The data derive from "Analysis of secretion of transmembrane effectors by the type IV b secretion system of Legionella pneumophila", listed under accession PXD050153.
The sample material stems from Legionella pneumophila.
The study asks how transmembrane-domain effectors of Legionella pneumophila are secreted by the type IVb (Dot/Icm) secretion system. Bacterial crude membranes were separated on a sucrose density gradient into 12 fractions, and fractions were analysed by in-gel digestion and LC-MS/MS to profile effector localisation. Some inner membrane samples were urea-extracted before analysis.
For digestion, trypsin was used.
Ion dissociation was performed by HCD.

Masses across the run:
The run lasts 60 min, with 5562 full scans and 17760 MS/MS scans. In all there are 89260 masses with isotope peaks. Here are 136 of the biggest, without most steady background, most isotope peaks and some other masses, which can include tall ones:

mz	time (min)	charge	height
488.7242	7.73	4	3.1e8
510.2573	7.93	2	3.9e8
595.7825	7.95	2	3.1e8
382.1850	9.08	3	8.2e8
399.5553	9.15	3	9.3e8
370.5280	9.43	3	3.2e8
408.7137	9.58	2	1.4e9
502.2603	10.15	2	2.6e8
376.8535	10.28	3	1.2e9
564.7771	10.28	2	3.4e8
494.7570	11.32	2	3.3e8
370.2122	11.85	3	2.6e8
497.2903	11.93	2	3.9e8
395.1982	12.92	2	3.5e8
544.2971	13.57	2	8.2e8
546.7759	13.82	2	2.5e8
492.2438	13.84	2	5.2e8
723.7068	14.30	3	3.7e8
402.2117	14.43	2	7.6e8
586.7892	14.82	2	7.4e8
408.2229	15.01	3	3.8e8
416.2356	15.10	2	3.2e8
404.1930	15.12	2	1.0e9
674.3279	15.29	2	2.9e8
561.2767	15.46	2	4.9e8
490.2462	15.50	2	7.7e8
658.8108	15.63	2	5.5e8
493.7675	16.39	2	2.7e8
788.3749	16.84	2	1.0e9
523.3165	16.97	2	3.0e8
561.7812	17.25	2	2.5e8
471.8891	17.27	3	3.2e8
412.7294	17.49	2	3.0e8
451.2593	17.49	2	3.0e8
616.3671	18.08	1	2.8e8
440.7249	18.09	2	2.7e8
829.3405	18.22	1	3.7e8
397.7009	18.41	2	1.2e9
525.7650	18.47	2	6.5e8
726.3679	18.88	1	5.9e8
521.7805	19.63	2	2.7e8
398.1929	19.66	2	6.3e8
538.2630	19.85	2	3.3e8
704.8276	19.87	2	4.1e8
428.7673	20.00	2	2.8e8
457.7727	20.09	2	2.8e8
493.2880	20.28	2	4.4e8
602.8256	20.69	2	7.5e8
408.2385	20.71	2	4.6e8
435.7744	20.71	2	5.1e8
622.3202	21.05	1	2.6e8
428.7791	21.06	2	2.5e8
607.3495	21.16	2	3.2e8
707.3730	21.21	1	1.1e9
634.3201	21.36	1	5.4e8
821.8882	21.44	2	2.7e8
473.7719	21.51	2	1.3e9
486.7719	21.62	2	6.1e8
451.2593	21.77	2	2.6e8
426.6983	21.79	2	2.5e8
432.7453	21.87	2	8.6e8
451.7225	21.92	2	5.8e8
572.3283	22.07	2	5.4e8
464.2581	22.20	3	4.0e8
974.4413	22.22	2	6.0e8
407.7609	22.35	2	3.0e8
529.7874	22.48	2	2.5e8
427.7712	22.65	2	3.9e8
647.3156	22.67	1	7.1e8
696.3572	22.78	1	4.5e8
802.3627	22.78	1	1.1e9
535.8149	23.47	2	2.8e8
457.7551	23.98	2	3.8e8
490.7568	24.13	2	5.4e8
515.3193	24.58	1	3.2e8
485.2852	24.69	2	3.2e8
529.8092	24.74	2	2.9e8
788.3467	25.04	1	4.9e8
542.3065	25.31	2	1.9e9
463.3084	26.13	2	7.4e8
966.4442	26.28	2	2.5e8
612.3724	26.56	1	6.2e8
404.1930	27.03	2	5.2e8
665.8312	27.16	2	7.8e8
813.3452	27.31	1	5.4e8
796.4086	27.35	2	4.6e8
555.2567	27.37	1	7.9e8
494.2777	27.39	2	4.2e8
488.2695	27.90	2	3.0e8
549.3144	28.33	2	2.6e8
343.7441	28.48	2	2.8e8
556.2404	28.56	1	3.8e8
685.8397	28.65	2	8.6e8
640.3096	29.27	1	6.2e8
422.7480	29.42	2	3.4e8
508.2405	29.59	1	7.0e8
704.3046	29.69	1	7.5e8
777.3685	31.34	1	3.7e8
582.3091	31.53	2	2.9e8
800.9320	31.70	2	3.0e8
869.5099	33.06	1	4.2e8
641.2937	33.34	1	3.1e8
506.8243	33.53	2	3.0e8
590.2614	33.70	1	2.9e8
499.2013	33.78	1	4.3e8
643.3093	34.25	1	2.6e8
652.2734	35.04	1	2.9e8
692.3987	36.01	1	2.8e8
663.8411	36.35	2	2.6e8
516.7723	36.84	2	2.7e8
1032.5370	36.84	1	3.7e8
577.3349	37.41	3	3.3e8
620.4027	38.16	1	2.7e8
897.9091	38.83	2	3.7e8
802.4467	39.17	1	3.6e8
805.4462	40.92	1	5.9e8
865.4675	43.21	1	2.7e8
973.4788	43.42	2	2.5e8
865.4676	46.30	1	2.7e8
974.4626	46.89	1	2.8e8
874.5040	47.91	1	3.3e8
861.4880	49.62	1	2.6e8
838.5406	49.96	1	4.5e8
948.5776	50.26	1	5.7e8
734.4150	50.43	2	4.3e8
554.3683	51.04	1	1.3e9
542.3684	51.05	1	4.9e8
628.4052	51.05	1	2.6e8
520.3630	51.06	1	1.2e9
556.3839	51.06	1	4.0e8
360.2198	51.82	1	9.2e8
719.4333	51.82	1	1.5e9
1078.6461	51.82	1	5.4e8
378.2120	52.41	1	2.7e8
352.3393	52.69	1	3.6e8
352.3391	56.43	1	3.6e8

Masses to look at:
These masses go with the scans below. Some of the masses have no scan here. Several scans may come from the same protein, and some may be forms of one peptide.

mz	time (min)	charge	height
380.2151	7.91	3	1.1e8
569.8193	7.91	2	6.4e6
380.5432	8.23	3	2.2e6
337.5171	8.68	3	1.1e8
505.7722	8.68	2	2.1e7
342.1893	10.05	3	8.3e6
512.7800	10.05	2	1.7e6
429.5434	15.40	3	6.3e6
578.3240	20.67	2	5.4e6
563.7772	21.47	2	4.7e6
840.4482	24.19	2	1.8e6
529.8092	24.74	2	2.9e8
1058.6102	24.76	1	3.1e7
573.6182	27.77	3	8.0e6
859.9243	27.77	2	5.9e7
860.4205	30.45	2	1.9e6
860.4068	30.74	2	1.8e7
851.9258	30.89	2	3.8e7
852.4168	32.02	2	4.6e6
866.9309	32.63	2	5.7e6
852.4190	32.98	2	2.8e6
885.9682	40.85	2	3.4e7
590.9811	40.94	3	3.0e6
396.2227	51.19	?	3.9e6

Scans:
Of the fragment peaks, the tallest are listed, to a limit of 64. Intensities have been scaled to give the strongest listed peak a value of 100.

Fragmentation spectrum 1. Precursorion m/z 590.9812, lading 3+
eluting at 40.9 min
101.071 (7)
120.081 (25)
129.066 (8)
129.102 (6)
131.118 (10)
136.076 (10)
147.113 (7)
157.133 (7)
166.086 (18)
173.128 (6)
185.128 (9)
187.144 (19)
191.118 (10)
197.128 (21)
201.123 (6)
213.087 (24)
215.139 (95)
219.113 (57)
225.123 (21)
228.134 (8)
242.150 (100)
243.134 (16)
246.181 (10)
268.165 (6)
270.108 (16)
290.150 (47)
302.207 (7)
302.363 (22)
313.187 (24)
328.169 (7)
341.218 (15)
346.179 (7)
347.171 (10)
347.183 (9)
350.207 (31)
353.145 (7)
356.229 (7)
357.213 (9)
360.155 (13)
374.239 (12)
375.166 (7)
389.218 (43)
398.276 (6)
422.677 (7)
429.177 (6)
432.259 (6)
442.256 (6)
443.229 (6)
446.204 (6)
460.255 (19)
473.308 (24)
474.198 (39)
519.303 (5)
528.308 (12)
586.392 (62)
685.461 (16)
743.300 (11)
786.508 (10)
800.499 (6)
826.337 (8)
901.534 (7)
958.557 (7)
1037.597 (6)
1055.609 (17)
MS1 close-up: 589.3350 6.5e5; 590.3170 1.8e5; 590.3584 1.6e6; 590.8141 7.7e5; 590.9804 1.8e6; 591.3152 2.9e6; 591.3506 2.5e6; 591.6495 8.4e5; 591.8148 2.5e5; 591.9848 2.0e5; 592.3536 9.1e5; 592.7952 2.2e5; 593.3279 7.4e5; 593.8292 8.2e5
Fragment ions: y1 +K 147.11; y2 +V 246.18; y3 +Q 374.24; y4 +V 473.31; y5 +L 586.39; y6 +V 685.46; y7 +T 786.51; y8 +D 901.53; y9 +G 958.56; y10 +P 1055.61; y10^2+ 528.31; b2 +EI 243.13; y1-H2O 129.10; y3-H2O 356.23; y3-NH3 357.21; y10-H2O 1037.60; y10-H2O^2+ 519.30; b2-H2O 225.12; a2 215.14; internal-PGD 270.11; internal-LVQ 341.22; internal-PDF 360.16; internal-PDFN 474.20; imm. Q 101.07; imm. F 120.08
Peptide candidates: {"EIPDFNPGDTVLVQVK": "very high"}
Source protein: Large ribosomal subunit protein bL19 (rplS, Q5ZYH7)

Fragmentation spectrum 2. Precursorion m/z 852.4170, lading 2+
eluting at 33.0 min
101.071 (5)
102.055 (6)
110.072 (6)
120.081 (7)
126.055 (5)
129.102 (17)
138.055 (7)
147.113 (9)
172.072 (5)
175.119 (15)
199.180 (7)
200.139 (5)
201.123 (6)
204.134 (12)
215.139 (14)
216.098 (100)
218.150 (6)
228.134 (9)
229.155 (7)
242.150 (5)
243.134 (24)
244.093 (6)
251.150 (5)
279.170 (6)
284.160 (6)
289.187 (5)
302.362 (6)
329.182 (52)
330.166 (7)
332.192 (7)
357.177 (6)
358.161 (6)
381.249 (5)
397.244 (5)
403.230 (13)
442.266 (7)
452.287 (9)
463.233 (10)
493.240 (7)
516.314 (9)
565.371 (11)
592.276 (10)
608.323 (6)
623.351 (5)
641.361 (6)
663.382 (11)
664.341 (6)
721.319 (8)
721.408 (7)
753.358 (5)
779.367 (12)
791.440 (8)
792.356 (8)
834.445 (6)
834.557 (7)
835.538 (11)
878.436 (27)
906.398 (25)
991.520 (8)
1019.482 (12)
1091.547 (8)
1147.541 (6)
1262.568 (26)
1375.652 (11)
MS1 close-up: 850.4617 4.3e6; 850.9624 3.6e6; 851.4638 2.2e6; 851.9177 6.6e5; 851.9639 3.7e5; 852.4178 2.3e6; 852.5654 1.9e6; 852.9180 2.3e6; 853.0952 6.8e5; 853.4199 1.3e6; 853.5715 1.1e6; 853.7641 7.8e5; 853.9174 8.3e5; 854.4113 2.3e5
Fragment ions: y1 +K 147.11; y2 +G 204.13; y3 +Q 332.19; y4 +M 463.23; y5 +Q[+0.9840] 592.28; y6 +E 721.32; y7 +A 792.36; y8 +N 906.40; y9 +I 1019.48; y10 +Q 1147.54; y11 +D 1262.57; y12 +I 1375.65; b2 +TN 216.10; b3 +I 329.18; b4 +I 442.27; y1-H2O 129.10; internal-NI-CO 200.14; internal-NI 228.13; internal-QI 242.15; internal-DQ 244.09; internal-IDQ 357.18; imm. Q 101.07; imm. E 102.06
Peptide candidates: {"TNIIDQINAEQ[+0.9840]MQGK": "very high"}
Source protein: Large ribosomal subunit protein bL19 (rplS, Q5ZYH7)

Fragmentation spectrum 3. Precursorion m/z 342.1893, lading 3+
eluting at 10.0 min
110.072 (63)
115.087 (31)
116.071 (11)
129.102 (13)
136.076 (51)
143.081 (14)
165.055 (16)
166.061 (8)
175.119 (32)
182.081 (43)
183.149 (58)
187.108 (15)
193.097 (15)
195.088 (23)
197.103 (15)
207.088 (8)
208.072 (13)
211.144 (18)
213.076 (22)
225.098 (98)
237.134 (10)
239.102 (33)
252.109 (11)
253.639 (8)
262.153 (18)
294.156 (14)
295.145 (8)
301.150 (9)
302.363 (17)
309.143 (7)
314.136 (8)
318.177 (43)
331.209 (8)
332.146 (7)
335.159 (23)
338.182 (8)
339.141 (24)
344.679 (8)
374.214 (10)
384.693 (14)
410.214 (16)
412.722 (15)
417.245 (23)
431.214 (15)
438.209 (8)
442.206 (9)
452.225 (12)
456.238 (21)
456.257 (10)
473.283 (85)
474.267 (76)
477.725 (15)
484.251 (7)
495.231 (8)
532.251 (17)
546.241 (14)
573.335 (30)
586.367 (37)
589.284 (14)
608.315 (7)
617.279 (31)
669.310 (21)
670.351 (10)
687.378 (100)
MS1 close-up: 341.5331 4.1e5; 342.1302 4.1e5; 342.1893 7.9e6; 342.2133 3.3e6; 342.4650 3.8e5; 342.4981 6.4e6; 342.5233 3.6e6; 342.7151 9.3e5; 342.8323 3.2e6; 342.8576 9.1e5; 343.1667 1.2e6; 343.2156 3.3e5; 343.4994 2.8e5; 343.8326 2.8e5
Fragment ions: y1 +R 175.12; y2 +E[+14.0157] 318.18; y3 +V 417.25; y4 +G 474.27; y5 +V 573.34; y6 +N 687.38; y7^2+ +H 412.72; y8^2+ +S 456.24; b3 +ISH 338.18; b4 +N 452.23; b6 +VG 608.32; y2-NH3 301.15; y4-H2O 456.26; y6-NH3 670.35; internal-SHN 339.14; internal-SHNV 438.21; imm. H 110.07
Peptide candidates: {"ISHNVGVE[+14.0157]R": "high"}
Source protein: Large ribosomal subunit protein bL19 (rplS, Q5ZYH7)

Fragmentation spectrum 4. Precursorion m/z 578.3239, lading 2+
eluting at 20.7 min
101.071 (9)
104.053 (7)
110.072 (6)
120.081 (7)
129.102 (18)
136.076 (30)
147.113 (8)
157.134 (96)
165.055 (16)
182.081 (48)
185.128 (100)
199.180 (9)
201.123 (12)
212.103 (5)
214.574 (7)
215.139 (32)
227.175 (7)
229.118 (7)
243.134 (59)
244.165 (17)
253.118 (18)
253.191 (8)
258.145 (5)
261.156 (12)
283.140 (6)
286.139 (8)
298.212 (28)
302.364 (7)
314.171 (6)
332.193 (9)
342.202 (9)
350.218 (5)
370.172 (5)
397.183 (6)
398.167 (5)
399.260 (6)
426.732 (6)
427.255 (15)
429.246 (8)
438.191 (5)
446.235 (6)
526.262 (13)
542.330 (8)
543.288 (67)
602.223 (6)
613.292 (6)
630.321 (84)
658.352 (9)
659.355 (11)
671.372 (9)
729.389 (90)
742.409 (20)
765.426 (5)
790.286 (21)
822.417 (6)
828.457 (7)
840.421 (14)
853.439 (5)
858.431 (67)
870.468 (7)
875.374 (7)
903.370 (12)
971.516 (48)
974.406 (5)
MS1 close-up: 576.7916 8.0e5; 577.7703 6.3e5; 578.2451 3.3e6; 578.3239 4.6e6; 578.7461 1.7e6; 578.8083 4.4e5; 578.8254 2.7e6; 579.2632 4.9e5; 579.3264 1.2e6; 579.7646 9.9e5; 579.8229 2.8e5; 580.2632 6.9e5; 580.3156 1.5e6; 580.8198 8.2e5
Fragment ions: y1 +K 147.11; y2 +N 261.16; y3 +A 332.19; y4 +N 446.24; y5 +P 543.29; y6 +S 630.32; y7 +V 729.39; y8 +E 858.43; y9 +L 971.52; b2 +AL 185.13; b3 +L 298.21; b4 +E 427.26; y1-H2O 129.10; y5-NH3 526.26; y6-NH3 613.29; y8-H2O 840.42; a2 157.13; a4 399.26; internal-LL-CO 199.18; internal-EV-CO 201.12; internal-PN 212.10; internal-LE-CO 215.14; internal-LL 227.18; internal-EV 229.12; internal-LE 243.13; internal-PNA 283.14; internal-LEV 342.20; internal-SPNA 370.17; internal-PNAN 397.18
Peptide candidates: {"ALLEVSPNANK": "very high"}
Source protein: Co-chaperone protein DjlA (djlA, Q9X772)

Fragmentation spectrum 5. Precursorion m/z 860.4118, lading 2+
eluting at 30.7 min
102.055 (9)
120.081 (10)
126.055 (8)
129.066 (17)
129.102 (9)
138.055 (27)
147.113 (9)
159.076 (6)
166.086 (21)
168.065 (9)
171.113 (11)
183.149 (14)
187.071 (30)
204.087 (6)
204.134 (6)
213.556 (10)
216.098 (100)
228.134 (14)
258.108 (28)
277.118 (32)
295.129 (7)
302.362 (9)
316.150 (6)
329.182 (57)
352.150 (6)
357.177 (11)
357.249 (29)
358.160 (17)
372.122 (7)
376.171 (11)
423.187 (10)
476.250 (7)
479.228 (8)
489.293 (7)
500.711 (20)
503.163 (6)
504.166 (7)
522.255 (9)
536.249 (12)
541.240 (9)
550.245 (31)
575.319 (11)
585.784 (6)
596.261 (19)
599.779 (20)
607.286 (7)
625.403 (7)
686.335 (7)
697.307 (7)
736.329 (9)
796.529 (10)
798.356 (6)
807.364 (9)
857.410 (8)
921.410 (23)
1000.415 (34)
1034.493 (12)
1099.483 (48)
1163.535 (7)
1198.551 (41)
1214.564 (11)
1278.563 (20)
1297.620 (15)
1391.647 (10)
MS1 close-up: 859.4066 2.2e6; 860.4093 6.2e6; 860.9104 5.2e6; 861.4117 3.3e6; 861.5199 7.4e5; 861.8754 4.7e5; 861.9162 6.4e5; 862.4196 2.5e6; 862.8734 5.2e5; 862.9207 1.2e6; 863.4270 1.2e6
Against scan 2, the neutral mass is about 15.99 Da heavier. The peaks in common include that scan's b2, b3, y1 and y2. Shifted by that mass: scan 2's y4 to 479.23, y10 to 1163.54, y11 to 1278.56, y12 to 1391.65.
Fragment ions: y1 +K 147.11; y2 +G 204.13; y4 +M[+15.9949]Q 479.23; y5 +Q 607.29; y6 +E 736.33; y7 +A 807.36; y8 +N 921.41; y9 +I 1034.49; y10 +Q[+0.9840] 1163.54; y11 +D 1278.56; y12 +I 1391.65; b2 +TN 216.10; b3 +I 329.18; b6 +IDQ[+0.9840] 686.34; y1-H2O 129.10; y8-CH4SO 857.41; y11-CH4SO 1214.56; internal-Q[+0.9840]IN 357.18; internal-IDQ[+0.9840] 358.16; imm. E 102.06
Peptide candidates: {"TNIIDQ[+0.9840]INAEQM[+15.9949]QGK": "very high"}
Source protein: Large ribosomal subunit protein bL19 (rplS, Q5ZYH7)

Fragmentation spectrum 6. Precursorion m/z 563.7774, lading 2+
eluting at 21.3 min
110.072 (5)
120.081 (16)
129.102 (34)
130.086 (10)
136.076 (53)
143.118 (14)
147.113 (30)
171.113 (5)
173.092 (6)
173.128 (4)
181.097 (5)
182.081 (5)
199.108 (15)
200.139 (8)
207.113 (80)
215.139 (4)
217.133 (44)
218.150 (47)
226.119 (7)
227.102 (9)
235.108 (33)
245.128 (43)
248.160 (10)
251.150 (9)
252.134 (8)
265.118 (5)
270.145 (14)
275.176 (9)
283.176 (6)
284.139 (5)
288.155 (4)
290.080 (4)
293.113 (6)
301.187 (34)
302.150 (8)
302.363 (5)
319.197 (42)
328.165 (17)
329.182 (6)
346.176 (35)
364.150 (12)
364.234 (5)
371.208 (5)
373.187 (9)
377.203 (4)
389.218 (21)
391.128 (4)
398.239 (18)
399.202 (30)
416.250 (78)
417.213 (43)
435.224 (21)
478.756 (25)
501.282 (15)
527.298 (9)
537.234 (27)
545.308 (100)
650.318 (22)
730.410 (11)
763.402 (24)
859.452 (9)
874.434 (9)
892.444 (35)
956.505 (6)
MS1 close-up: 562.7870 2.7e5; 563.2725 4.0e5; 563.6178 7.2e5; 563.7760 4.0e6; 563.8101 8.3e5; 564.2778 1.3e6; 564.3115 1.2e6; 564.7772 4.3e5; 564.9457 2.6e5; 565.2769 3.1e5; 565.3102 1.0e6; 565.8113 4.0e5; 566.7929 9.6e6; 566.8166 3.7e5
Fragment ions: y1 +K 147.11; y2 +T 248.16; y3 +E 377.20; y4 +C[+57.0215] 537.23; y5 +I 650.32; y6 +L 763.40; y7 +E 892.44; b2 +AY 235.11; b3 +E 364.15; y1-H2O 129.10; y1-NH3 130.09; y7-H2O 874.43; a2 207.11; internal-C[+57.0215]ET 391.13; imm. Y 136.08
Peptide candidates: {"AYELIC[+57.0215]ETK": "very high"}
Source protein: Co-chaperone protein DjlA (djlA, Q9X772)

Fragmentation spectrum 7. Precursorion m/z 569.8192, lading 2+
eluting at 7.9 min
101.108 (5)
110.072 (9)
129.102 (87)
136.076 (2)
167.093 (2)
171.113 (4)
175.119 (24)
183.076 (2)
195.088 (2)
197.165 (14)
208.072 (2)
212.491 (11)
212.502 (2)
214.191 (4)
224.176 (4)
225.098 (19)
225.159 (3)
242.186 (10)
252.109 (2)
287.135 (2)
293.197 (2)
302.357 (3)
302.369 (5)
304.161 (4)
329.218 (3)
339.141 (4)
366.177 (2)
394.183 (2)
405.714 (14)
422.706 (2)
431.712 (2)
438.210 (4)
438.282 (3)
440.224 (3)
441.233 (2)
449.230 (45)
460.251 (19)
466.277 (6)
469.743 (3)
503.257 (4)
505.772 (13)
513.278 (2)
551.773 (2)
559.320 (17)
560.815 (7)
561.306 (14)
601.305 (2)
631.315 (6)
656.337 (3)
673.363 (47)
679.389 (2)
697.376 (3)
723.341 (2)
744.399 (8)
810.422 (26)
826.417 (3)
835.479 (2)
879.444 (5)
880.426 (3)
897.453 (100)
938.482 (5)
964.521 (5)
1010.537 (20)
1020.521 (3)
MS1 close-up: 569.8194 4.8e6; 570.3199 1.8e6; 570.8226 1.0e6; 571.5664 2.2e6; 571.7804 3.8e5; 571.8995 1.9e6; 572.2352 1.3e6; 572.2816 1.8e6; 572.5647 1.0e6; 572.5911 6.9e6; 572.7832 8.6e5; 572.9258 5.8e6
Fragment ions: y1 +R 175.12; y2 +E 304.16; y4 +GV 460.25; y5 +V 559.32; y6 +N 673.36; y7 +H 810.42; y7^2+ 405.71; y8 +S 897.45; y8^2+ 449.23; y9 +I 1010.54; y9^2+ 505.77; b2 +KI 242.19; b3 +S 329.22; b4 +H 466.28; b6 +NV 679.39; b8 +GV 835.48; b9 +E 964.52; y2-NH3 287.14; y6-NH3 656.34; y8-H2O 879.44; y8-NH3 880.43; y8-H2O^2+ 440.22; b2-H2O 224.18; b2-NH3 225.16; a1 101.11; a2 214.19; a4 438.28; precursor-H2O^2+ 560.82; precursor-NH3^2+ 561.31; internal-SH 225.10; internal-HN 252.11; internal-SHN 339.14; internal-SHNV 438.21; imm. H 110.07
Peptide candidates: {"KISHNVGVER": "very high"}
Source protein: Large ribosomal subunit protein bL19 (rplS, Q5ZYH7)

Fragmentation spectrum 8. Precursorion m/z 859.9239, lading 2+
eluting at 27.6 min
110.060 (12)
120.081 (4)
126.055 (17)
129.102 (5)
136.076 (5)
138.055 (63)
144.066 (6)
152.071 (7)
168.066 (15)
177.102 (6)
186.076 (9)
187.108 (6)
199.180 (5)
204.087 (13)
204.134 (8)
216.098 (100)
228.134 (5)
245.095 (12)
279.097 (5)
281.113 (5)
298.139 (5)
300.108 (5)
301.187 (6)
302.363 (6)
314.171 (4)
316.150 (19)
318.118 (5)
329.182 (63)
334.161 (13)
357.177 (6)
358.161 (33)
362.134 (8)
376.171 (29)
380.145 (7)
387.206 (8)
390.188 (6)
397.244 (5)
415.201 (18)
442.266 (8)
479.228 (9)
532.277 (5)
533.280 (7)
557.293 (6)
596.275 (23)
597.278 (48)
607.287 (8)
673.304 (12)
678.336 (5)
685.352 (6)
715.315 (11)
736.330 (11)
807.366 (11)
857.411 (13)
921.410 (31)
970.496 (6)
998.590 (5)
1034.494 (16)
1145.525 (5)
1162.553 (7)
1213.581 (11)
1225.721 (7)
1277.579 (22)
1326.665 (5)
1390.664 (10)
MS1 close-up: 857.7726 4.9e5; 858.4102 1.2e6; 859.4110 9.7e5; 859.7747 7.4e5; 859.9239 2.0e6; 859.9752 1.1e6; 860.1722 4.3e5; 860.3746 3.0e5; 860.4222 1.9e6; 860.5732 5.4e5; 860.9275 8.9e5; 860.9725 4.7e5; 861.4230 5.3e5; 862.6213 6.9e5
Compared with scan 5, the neutral mass is about 0.98 Da lighter. Recurring here: that scan's b3, y2, y4, y5, y6, y7, y8 and y9. Shifted by that mass: scan 5's b6 to 685.35, y10 to 1162.55, y11 to 1277.58, y12 to 1390.66.
Fragment ions: y2 +GK 204.13; y4 +M[+15.9949]Q 479.23; y5 +Q 607.29; y6 +E 736.33; y7 +A 807.37; y8 +N 921.41; y9 +I 1034.49; y10 +Q 1162.55; y11 +D 1277.58; y12 +I 1390.66; b2 +TN 216.10; b3 +I 329.18; b4 +I 442.27; b5 +D 557.29; b6 +Q 685.35; y1-H2O 129.10; y2-NH3 187.11; y8-CH4SO 857.41; y9-CH4SO 970.50; y10-NH3 1145.53; y11-CH4SO 1213.58; y12-CH4SO 1326.67; a3 301.19; internal-IDQ 357.18
Peptide candidates: {"TNIIDQINAEQM[+15.9949]QGK": "very high"}
Source protein: Large ribosomal subunit protein bL19 (rplS, Q5ZYH7)

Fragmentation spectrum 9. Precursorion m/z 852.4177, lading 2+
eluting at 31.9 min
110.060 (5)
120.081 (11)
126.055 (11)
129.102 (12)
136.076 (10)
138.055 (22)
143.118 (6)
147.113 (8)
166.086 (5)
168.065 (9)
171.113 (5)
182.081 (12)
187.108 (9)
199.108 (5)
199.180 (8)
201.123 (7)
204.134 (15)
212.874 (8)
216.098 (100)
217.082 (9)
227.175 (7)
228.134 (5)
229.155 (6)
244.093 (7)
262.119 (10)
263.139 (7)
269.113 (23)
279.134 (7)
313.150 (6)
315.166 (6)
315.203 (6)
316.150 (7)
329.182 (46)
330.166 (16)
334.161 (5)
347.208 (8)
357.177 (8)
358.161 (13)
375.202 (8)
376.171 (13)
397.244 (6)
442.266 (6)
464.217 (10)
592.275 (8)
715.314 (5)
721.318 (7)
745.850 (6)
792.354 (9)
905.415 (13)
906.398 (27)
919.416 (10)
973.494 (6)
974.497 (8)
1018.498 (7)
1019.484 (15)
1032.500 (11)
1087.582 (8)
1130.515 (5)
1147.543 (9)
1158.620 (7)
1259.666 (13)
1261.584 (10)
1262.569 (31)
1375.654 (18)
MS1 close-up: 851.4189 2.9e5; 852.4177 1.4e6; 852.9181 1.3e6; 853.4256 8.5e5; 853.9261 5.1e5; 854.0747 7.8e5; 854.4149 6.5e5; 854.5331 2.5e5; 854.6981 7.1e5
The same precursor as scan 2. A modification may sit on another residue here, which would move the fragments between the two sites. Shared peaks include scan 2's y5, y6, y7, y8, y9, y10, y11 and y12.
Fragment ions: y1 +K 147.11; y2 +G 204.13; y4 +MQ[+0.9840] 464.22; y5 +Q 592.28; y6 +E 721.32; y7 +A 792.35; y8 +N 906.40; y9 +I 1019.48; y10 +Q 1147.54; y11 +D 1262.57; y12 +I 1375.65; b2 +TN 216.10; b3 +I 329.18; b4 +I 442.27; y1-H2O 129.10; y2-NH3 187.11; y3-H2O 315.17; y3-NH3 316.15; y10-NH3 1130.52; internal-II-CO 199.18; internal-II 227.18; internal-NI 228.13; internal-DQ 244.09; internal-IDQ 357.18
Peptide candidates: {"TNIIDQINAEQMQ[+0.9840]GK": "high"}
Source protein: Large ribosomal subunit protein bL19 (rplS, Q5ZYH7)

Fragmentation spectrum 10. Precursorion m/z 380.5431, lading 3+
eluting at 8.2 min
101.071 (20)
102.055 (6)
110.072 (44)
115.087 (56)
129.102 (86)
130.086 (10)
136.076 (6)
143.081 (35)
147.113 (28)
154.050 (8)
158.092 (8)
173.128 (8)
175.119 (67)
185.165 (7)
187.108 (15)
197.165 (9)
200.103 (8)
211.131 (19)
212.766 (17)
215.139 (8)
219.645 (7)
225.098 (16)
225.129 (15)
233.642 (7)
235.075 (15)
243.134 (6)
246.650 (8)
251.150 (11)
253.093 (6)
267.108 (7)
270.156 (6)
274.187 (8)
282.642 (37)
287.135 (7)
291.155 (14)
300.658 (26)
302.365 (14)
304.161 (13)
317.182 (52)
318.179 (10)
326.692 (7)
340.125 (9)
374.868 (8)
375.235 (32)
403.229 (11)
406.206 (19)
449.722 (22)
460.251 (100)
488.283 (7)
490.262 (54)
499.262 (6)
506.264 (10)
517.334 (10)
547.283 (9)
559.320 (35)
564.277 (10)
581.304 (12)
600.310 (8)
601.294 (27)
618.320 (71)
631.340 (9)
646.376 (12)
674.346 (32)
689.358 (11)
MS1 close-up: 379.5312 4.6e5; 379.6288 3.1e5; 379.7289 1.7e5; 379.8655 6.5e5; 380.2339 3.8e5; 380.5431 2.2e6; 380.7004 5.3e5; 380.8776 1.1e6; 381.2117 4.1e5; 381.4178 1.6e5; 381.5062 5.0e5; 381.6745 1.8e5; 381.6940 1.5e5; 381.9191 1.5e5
Against scan 7, this peptide measures about 0.98 Da heavier. The peaks in common include scan 7's y1, y2, y4 and y5. Moved by the same mass, divided by the ion's charge: scan 7's y6 to 674.35, y7^2+ to 406.21, y8^2+ to 449.72, y9^2+ to 506.26.
Fragment ions: y1 +R 175.12; y2 +E 304.16; y3 +V 403.23; y4 +G 460.25; y5 +V 559.32; y6 +N[+0.9840] 674.35; y7^2+ +H 406.21; y8^2+ +S 449.72; y9^2+ +I 506.26; b4^2+ 233.64; b5 +N[+0.9840] 581.30; b5^2+ 291.16; y1-NH3 158.09; y2-NH3 287.14; b4-NH3^2+ 225.13; b5-NH3 564.28; b5-NH3^2+ 282.64; precursor-NH3^3+ 374.87; internal-SHN[+0.9840] 340.13; imm. E 102.06; imm. H 110.07
Peptide candidates: {"KISHN[+0.9840]VGVER": "very high"}
Source protein: Large ribosomal subunit protein bL19 (rplS, Q5ZYH7)

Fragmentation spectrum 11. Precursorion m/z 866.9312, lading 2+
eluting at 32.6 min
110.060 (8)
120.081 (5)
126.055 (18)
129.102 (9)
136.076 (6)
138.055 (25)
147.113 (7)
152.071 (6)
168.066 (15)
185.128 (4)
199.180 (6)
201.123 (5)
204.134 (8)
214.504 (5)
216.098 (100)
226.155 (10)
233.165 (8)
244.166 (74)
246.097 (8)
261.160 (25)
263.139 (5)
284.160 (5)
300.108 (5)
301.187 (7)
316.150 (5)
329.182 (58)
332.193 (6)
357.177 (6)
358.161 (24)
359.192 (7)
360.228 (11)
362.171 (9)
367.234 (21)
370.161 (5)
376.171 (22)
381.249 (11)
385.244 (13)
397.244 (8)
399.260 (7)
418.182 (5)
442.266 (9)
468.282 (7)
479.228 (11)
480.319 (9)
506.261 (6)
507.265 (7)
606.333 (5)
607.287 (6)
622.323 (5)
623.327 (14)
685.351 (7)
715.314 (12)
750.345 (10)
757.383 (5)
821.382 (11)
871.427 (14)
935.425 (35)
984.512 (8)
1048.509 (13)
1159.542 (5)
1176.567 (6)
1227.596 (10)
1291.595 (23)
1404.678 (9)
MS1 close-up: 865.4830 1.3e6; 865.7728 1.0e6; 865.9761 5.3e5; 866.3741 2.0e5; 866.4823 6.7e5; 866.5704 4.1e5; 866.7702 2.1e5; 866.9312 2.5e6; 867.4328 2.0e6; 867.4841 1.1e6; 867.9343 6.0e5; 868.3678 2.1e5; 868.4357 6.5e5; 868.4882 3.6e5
Relative to scan 8, the neutral mass is about 14.01 Da heavier. Shared peaks include scan 8's b2, b3, b4, b6, y2, y4 and y5. Moved by the same mass: that scan's y6 to 750.35, y7 to 821.38, y8 to 935.43, y9 to 1048.51, y10 to 1176.57.
Fragment ions: y1 +K 147.11; y2 +G 204.13; y3 +Q 332.19; y4 +M[+15.9949] 479.23; y5 +Q 607.29; y6 +E[+14.0157] 750.35; y7 +A 821.38; y8 +N 935.43; y9 +I 1048.51; y10 +Q 1176.57; y11 +D 1291.60; y12 +I 1404.68; b2 +TN 216.10; b3 +I 329.18; b4 +I 442.27; b6 +DQ 685.35; y1-H2O 129.10; y7-CH4SO 757.38; y8-CH4SO 871.43; y9-CH4SO 984.51; y10-NH3 1159.54; y11-CH4SO 1227.60; a3 301.19; internal-IDQ 357.18
Peptide candidates: {"TNIIDQINAE[+14.0157]QM[+15.9949]QGK": "high"}
Source protein: Large ribosomal subunit protein bL19 (rplS, Q5ZYH7)

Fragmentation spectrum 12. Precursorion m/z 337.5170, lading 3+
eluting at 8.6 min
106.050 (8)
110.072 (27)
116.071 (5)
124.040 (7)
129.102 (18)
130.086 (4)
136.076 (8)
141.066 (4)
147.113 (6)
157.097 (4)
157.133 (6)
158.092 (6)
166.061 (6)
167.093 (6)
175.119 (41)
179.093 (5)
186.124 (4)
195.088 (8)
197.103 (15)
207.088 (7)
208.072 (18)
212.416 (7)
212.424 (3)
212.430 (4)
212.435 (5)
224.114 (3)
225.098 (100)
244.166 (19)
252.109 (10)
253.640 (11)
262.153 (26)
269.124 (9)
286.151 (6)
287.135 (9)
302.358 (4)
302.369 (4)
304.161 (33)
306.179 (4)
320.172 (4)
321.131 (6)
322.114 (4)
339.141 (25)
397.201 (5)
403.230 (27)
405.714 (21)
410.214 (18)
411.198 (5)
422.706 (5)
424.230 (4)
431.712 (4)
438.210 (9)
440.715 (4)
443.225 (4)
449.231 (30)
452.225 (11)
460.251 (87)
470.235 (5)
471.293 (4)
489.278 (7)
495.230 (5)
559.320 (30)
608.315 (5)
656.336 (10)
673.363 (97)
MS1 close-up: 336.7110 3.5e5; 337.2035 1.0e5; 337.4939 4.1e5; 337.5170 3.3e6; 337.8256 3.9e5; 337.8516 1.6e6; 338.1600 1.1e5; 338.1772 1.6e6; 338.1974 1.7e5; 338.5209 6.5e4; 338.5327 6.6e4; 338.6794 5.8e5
Against scan 3, the neutral mass is about 14.02 Da lighter. Recurring here: that scan's b4, b6 and y1. Shifted by that mass: scan 3's y2 to 304.16, y3 to 403.23, y4 to 460.25, y5 to 559.32, y6 to 673.36.
Fragment ions: y1 +R 175.12; y2 +E 304.16; y3 +V 403.23; y4 +G 460.25; y5 +V 559.32; y6 +N 673.36; y7^2+ +H 405.71; y8^2+ +S 449.23; b4 452.23; b6 +VG 608.32; y1-NH3 158.09; y2-H2O 286.15; y2-NH3 287.14; y4-NH3 443.23; y6-NH3 656.34; y7-NH3^2+ 397.20; y8-NH3^2+ 440.72; b3-H2O 320.17; a4 424.23; internal-VG-CO 129.10; internal-VG 157.10; internal-SH-CO 197.10; internal-SH-H2O 207.09; internal-HN-CO 224.11; internal-SH 225.10; internal-HN 252.11; internal-SHN-H2O 321.13; internal-SHN 339.14; internal-SHNV 438.21; imm. H 110.07
Peptide candidates: {"ISHNVGVER": "very high"}
Source protein: Large ribosomal subunit protein bL19 (rplS, Q5ZYH7)

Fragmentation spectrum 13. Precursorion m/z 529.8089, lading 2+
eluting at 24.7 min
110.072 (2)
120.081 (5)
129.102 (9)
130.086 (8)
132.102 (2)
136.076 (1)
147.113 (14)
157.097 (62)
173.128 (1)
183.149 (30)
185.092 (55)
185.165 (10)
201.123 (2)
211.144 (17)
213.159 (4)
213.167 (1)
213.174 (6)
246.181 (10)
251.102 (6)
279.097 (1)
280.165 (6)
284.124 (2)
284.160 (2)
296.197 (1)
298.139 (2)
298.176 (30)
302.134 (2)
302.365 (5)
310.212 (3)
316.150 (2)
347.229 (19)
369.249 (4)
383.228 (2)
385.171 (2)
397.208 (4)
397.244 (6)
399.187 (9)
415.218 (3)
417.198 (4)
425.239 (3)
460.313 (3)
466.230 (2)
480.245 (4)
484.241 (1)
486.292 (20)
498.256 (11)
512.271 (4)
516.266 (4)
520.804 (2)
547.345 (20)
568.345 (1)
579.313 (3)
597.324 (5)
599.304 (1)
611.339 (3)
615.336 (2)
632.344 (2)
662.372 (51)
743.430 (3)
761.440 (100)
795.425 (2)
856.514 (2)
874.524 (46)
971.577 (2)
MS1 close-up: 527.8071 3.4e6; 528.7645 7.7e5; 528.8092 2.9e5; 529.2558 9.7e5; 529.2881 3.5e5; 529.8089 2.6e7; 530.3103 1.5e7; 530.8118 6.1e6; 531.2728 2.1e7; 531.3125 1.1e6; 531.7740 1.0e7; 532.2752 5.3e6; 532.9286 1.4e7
Fragment ions: y1 +K 147.11; y2 +V 246.18; y3 +T 347.23; y4 +I 460.31; y5 +S 547.35; y6 +D 662.37; y7 +V 761.44; y8 +I 874.52; y9 +P 971.58; y9^2+ 486.29; b2 +SP 185.09; b3 +I 298.18; b4 +V 397.24; b5 +D 512.27; b6 +S 599.30; y1-H2O 129.10; y1-NH3 130.09; y7-H2O 743.43; y8-H2O 856.51; b3-H2O 280.17; b8-H2O 795.43; a2 157.10; a4 369.25; precursor-H2O^2+ 520.80; internal-SI-CO 173.13; internal-PI-CO 183.15; internal-IV-CO 185.17; internal-SI 201.12; internal-PI 211.14; internal-IV 213.16; internal-VDS-H2O 284.12; internal-DSI-H2O 298.14; internal-VDS 302.13; internal-PIV 310.21; internal-DSI 316.15; internal-IVDS 415.22; internal-DSIT 417.20; internal-PIVD 425.24
Peptide candidates: {"SPIVDSITVK": "very high"}
Source protein: Large ribosomal subunit protein bL19 (rplS, Q5ZYH7)

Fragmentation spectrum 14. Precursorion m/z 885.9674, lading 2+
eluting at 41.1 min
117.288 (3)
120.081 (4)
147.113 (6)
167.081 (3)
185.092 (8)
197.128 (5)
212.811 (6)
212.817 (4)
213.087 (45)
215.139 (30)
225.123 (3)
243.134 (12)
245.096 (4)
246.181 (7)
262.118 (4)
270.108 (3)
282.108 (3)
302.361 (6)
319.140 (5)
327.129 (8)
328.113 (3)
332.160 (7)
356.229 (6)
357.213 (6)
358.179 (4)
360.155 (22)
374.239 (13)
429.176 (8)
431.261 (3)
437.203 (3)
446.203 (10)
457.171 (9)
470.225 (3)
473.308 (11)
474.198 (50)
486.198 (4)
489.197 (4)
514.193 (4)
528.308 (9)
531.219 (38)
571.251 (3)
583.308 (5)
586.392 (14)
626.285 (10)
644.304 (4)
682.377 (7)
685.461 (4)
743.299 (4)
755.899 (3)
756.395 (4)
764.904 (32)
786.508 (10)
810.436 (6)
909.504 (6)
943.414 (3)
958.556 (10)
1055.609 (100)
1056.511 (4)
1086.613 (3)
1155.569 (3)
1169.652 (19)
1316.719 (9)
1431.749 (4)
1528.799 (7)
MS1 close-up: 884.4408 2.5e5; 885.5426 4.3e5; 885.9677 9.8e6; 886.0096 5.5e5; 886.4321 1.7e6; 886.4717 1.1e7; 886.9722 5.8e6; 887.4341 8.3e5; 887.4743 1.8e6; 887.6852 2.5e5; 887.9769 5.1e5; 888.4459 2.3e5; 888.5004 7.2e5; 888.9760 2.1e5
Same neutral mass as scan 1, in a different charge state and at about the same time. Recurring here: that scan's y3, y4, y5, y6, y7, y9, y10 and y10^2+.
Fragment ions: y1 +K 147.11; y2 +V 246.18; y3 +Q 374.24; y4 +V 473.31; y5 +L 586.39; y6 +V 685.46; y7 +T 786.51; y9 +GD 958.56; y10 +P 1055.61; y10^2+ 528.31; y11 +N 1169.65; y12 +F 1316.72; y13 +D 1431.75; y14 +P 1528.80; y14^2+ 764.90; b2 +EI 243.13; y3-H2O 356.23; y3-NH3 357.21; y14-H2O^2+ 755.90; y14-NH3^2+ 756.40; b2-H2O 225.12; b4-H2O 437.20; a2 215.14; internal-PD-CO 185.09; internal-PD 213.09; internal-FN 262.12; internal-PGD 270.11; internal-PDF 360.16; internal-PGDTV 470.23; internal-PDFN 474.20; internal-PDFNP 571.25; internal-PGDTVL 583.31; imm. F 120.08
Peptide candidates: {"EIPDFNPGDTVLVQVK": "very high"}
Source protein: Large ribosomal subunit protein bL19 (rplS, Q5ZYH7)

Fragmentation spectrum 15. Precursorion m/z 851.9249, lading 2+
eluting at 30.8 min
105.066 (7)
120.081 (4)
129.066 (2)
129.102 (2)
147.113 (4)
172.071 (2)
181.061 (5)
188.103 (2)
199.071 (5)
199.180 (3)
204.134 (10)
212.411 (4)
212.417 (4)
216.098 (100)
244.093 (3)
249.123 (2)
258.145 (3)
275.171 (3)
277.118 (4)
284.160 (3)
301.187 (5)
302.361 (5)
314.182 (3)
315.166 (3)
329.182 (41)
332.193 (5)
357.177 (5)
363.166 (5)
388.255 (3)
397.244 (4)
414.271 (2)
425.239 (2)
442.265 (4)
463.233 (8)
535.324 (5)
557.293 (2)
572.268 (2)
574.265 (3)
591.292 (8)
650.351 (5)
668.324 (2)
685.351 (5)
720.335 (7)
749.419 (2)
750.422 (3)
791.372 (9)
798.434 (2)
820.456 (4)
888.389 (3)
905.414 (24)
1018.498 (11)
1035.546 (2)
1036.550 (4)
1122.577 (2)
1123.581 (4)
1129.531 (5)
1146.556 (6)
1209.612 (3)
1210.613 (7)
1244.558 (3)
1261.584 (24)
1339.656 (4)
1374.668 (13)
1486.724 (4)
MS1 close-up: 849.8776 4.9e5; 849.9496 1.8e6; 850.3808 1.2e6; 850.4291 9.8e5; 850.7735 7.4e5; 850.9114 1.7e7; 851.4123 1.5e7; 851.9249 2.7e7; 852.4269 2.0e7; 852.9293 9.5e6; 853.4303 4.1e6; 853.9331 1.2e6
Against scan 2, the neutral mass is about 0.98 Da lighter. Recurring here: that scan's b2, b3, b4, y1, y2, y3 and y4. Shifted by that mass: that scan's y5 to 591.29, y6 to 720.34, y7 to 791.37, y8 to 905.41, y9 to 1018.50.
Fragment ions: y1 +K 147.11; y2 +G 204.13; y3 +Q 332.19; y4 +M 463.23; y5 +Q 591.29; y6 +E 720.34; y7 +A 791.37; y8 +N 905.41; y9 +I 1018.50; y10 +Q 1146.56; y11 +D 1261.58; y12 +I 1374.67; b2 +TN 216.10; b3 +I 329.18; b4 +I 442.27; b5 +D 557.29; b6 +Q 685.35; b7 +I 798.43; y1-H2O 129.10; y3-H2O 314.18; y3-NH3 315.17; y5-NH3 574.27; y8-NH3 888.39; y10-NH3 1129.53; y11-NH3 1244.56; b2-NH3 199.07; b4-NH3 425.24; b6-NH3 668.32; a2 188.10; a3 301.19; a4 414.27; internal-DQ 244.09; internal-IDQ 357.18
Peptide candidates: {"TNIIDQINAEQMQGK": "very high"}
Source protein: Large ribosomal subunit protein bL19 (rplS, Q5ZYH7)

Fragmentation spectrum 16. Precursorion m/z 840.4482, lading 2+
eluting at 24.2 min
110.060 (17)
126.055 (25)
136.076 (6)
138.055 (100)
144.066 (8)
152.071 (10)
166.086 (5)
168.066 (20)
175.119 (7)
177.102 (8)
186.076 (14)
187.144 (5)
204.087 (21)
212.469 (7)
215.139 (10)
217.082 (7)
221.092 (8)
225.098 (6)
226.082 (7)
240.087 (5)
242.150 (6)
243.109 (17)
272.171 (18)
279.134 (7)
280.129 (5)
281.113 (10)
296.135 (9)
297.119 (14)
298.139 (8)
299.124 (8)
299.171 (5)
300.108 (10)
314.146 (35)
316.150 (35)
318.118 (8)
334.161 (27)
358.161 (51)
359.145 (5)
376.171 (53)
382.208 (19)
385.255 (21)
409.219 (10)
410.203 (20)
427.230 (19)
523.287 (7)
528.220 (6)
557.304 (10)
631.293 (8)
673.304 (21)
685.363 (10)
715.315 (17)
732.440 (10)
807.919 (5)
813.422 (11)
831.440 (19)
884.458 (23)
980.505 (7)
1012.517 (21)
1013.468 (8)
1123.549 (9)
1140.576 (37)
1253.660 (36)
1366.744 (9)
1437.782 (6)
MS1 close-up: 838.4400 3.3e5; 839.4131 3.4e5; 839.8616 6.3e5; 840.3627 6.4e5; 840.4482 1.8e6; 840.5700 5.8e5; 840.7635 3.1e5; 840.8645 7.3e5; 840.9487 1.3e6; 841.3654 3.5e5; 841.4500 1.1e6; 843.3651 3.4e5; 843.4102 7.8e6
Fragment ions: y1 +R 175.12; y2 +P 272.17; y3 +L 385.26; y5 +GD 557.30; y6 +Q 685.36; y7 +Q 813.42; y8 +A 884.46; y9 +Q 1012.52; y10 +Q 1140.58; y11 +I 1253.66; y12 +I 1366.74; y13 +A 1437.78; b2 +QN 243.11; b3 +A 314.15; b4 +I 427.23; y10-NH3 1123.55; b2-H2O 225.10; b2-NH3 226.08; b3-H2O 296.14; b3-NH3 297.12; b4-H2O 409.22; b4-NH3 410.20; b5-NH3 523.29; precursor-H2O^2+ 831.44; internal-NAI 299.17
Peptide candidates: {"QNAIIQQAQQGDLPR": "very high"}
Source protein: TolC family protein (JBJ86_06840, A0AAN5PHH6)

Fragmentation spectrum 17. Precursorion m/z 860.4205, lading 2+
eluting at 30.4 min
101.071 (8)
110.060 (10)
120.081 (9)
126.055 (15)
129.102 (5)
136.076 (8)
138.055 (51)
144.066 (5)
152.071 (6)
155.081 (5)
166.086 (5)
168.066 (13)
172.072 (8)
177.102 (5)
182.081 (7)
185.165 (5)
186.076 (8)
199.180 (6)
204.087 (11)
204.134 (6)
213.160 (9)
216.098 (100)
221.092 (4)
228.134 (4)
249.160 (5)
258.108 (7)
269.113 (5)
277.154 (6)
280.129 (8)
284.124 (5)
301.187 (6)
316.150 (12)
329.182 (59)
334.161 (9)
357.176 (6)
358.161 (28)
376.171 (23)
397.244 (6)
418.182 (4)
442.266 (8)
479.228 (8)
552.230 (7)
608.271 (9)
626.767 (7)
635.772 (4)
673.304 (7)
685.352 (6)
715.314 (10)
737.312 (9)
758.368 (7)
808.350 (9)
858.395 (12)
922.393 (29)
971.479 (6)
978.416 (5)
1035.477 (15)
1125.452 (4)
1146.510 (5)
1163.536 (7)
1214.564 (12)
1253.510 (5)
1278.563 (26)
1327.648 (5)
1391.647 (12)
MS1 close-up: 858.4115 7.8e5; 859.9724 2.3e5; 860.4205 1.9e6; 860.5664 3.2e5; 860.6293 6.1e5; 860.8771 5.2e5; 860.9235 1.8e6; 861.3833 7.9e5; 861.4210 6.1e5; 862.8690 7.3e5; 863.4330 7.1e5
Same precursor as scan 5 and at about the same time. A modification may sit on another residue here, which would move the fragments between the two sites. Recurring here: that scan's b2, b3, y2, y4, y10, y11 and y12.
Fragment ions: y2 +GK 204.13; y4 +M[+15.9949]Q 479.23; y5 +Q[+0.9840] 608.27; y6 +E 737.31; y7 +A 808.35; y8 +N 922.39; y9 +I 1035.48; y10 +Q 1163.54; y11 +D 1278.56; y12 +I 1391.65; b2 +TN 216.10; b3 +I 329.18; b4 +I 442.27; b6 +DQ 685.35; y1-H2O 129.10; y8-CH4SO 858.40; y9-CH4SO 971.48; y10-NH3 1146.51; y11-CH4SO 1214.56; y12-CH4SO 1327.65; a3 301.19; internal-NI 228.13; internal-IDQ 357.18; imm. Q 101.07
Peptide candidates: {"TNIIDQINAEQ[+0.9840]M[+15.9949]QGK": "moderate", "TNIIDQINAEQM[+15.9949]Q[+0.9840]GK": "very low"}
Positional isomers that this scan does not fully resolve.
Source protein: Large ribosomal subunit protein bL19 (rplS, Q5ZYH7)

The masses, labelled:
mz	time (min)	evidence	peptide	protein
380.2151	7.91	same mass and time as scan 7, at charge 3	KISHNVGVER	rplS
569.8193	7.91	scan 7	KISHNVGVER	rplS
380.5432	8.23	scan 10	KISHN[+0.9840]VGVER	rplS
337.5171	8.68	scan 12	ISHNVGVER	rplS
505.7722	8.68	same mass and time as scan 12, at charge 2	ISHNVGVER	rplS
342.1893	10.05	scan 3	ISHNVGVE[+14.0157]R	rplS
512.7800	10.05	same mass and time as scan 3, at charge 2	ISHNVGVE[+14.0157]R	rplS
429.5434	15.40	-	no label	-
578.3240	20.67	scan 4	ALLEVSPNANK	djlA
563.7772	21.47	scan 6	AYELIC[+57.0215]ETK	djlA
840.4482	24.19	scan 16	QNAIIQQAQQGDLPR	TolC family protein (A0AAN5PHH6)
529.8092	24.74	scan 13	SPIVDSITVK	rplS
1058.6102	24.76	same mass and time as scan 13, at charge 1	SPIVDSITVK	rplS
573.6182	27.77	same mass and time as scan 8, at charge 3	TNIIDQINAEQM[+15.9949]QGK	rplS
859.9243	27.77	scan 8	TNIIDQINAEQM[+15.9949]QGK	rplS
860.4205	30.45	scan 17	TNIIDQINAEQ[+0.9840]M[+15.9949]QGK (site uncertain)	rplS
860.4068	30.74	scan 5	TNIIDQ[+0.9840]INAEQM[+15.9949]QGK	rplS
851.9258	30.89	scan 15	TNIIDQINAEQMQGK	rplS
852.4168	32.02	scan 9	TNIIDQINAEQMQ[+0.9840]GK	rplS
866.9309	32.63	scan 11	TNIIDQINAE[+14.0157]QM[+15.9949]QGK	rplS
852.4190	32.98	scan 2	TNIIDQINAEQ[+0.9840]MQGK	rplS
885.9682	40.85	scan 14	EIPDFNPGDTVLVQVK	rplS
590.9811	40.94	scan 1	EIPDFNPGDTVLVQVK	rplS
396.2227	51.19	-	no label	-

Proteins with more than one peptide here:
- Scans 1, 2, 3, 5, 7, 8, 9, 10, 11, 12, 13, 14, 15 and 17: 5 peptides of Large ribosomal subunit protein bL19 (rplS, Q5ZYH7). These scans cover residues 2-32, 64-73 and 79-88 of its 121 residues.
- Scans 4 and 6: 2 peptides of Co-chaperone protein DjlA (djlA, Q9X772). These scans cover residues 234-244 and 286-294 of its 296 residues.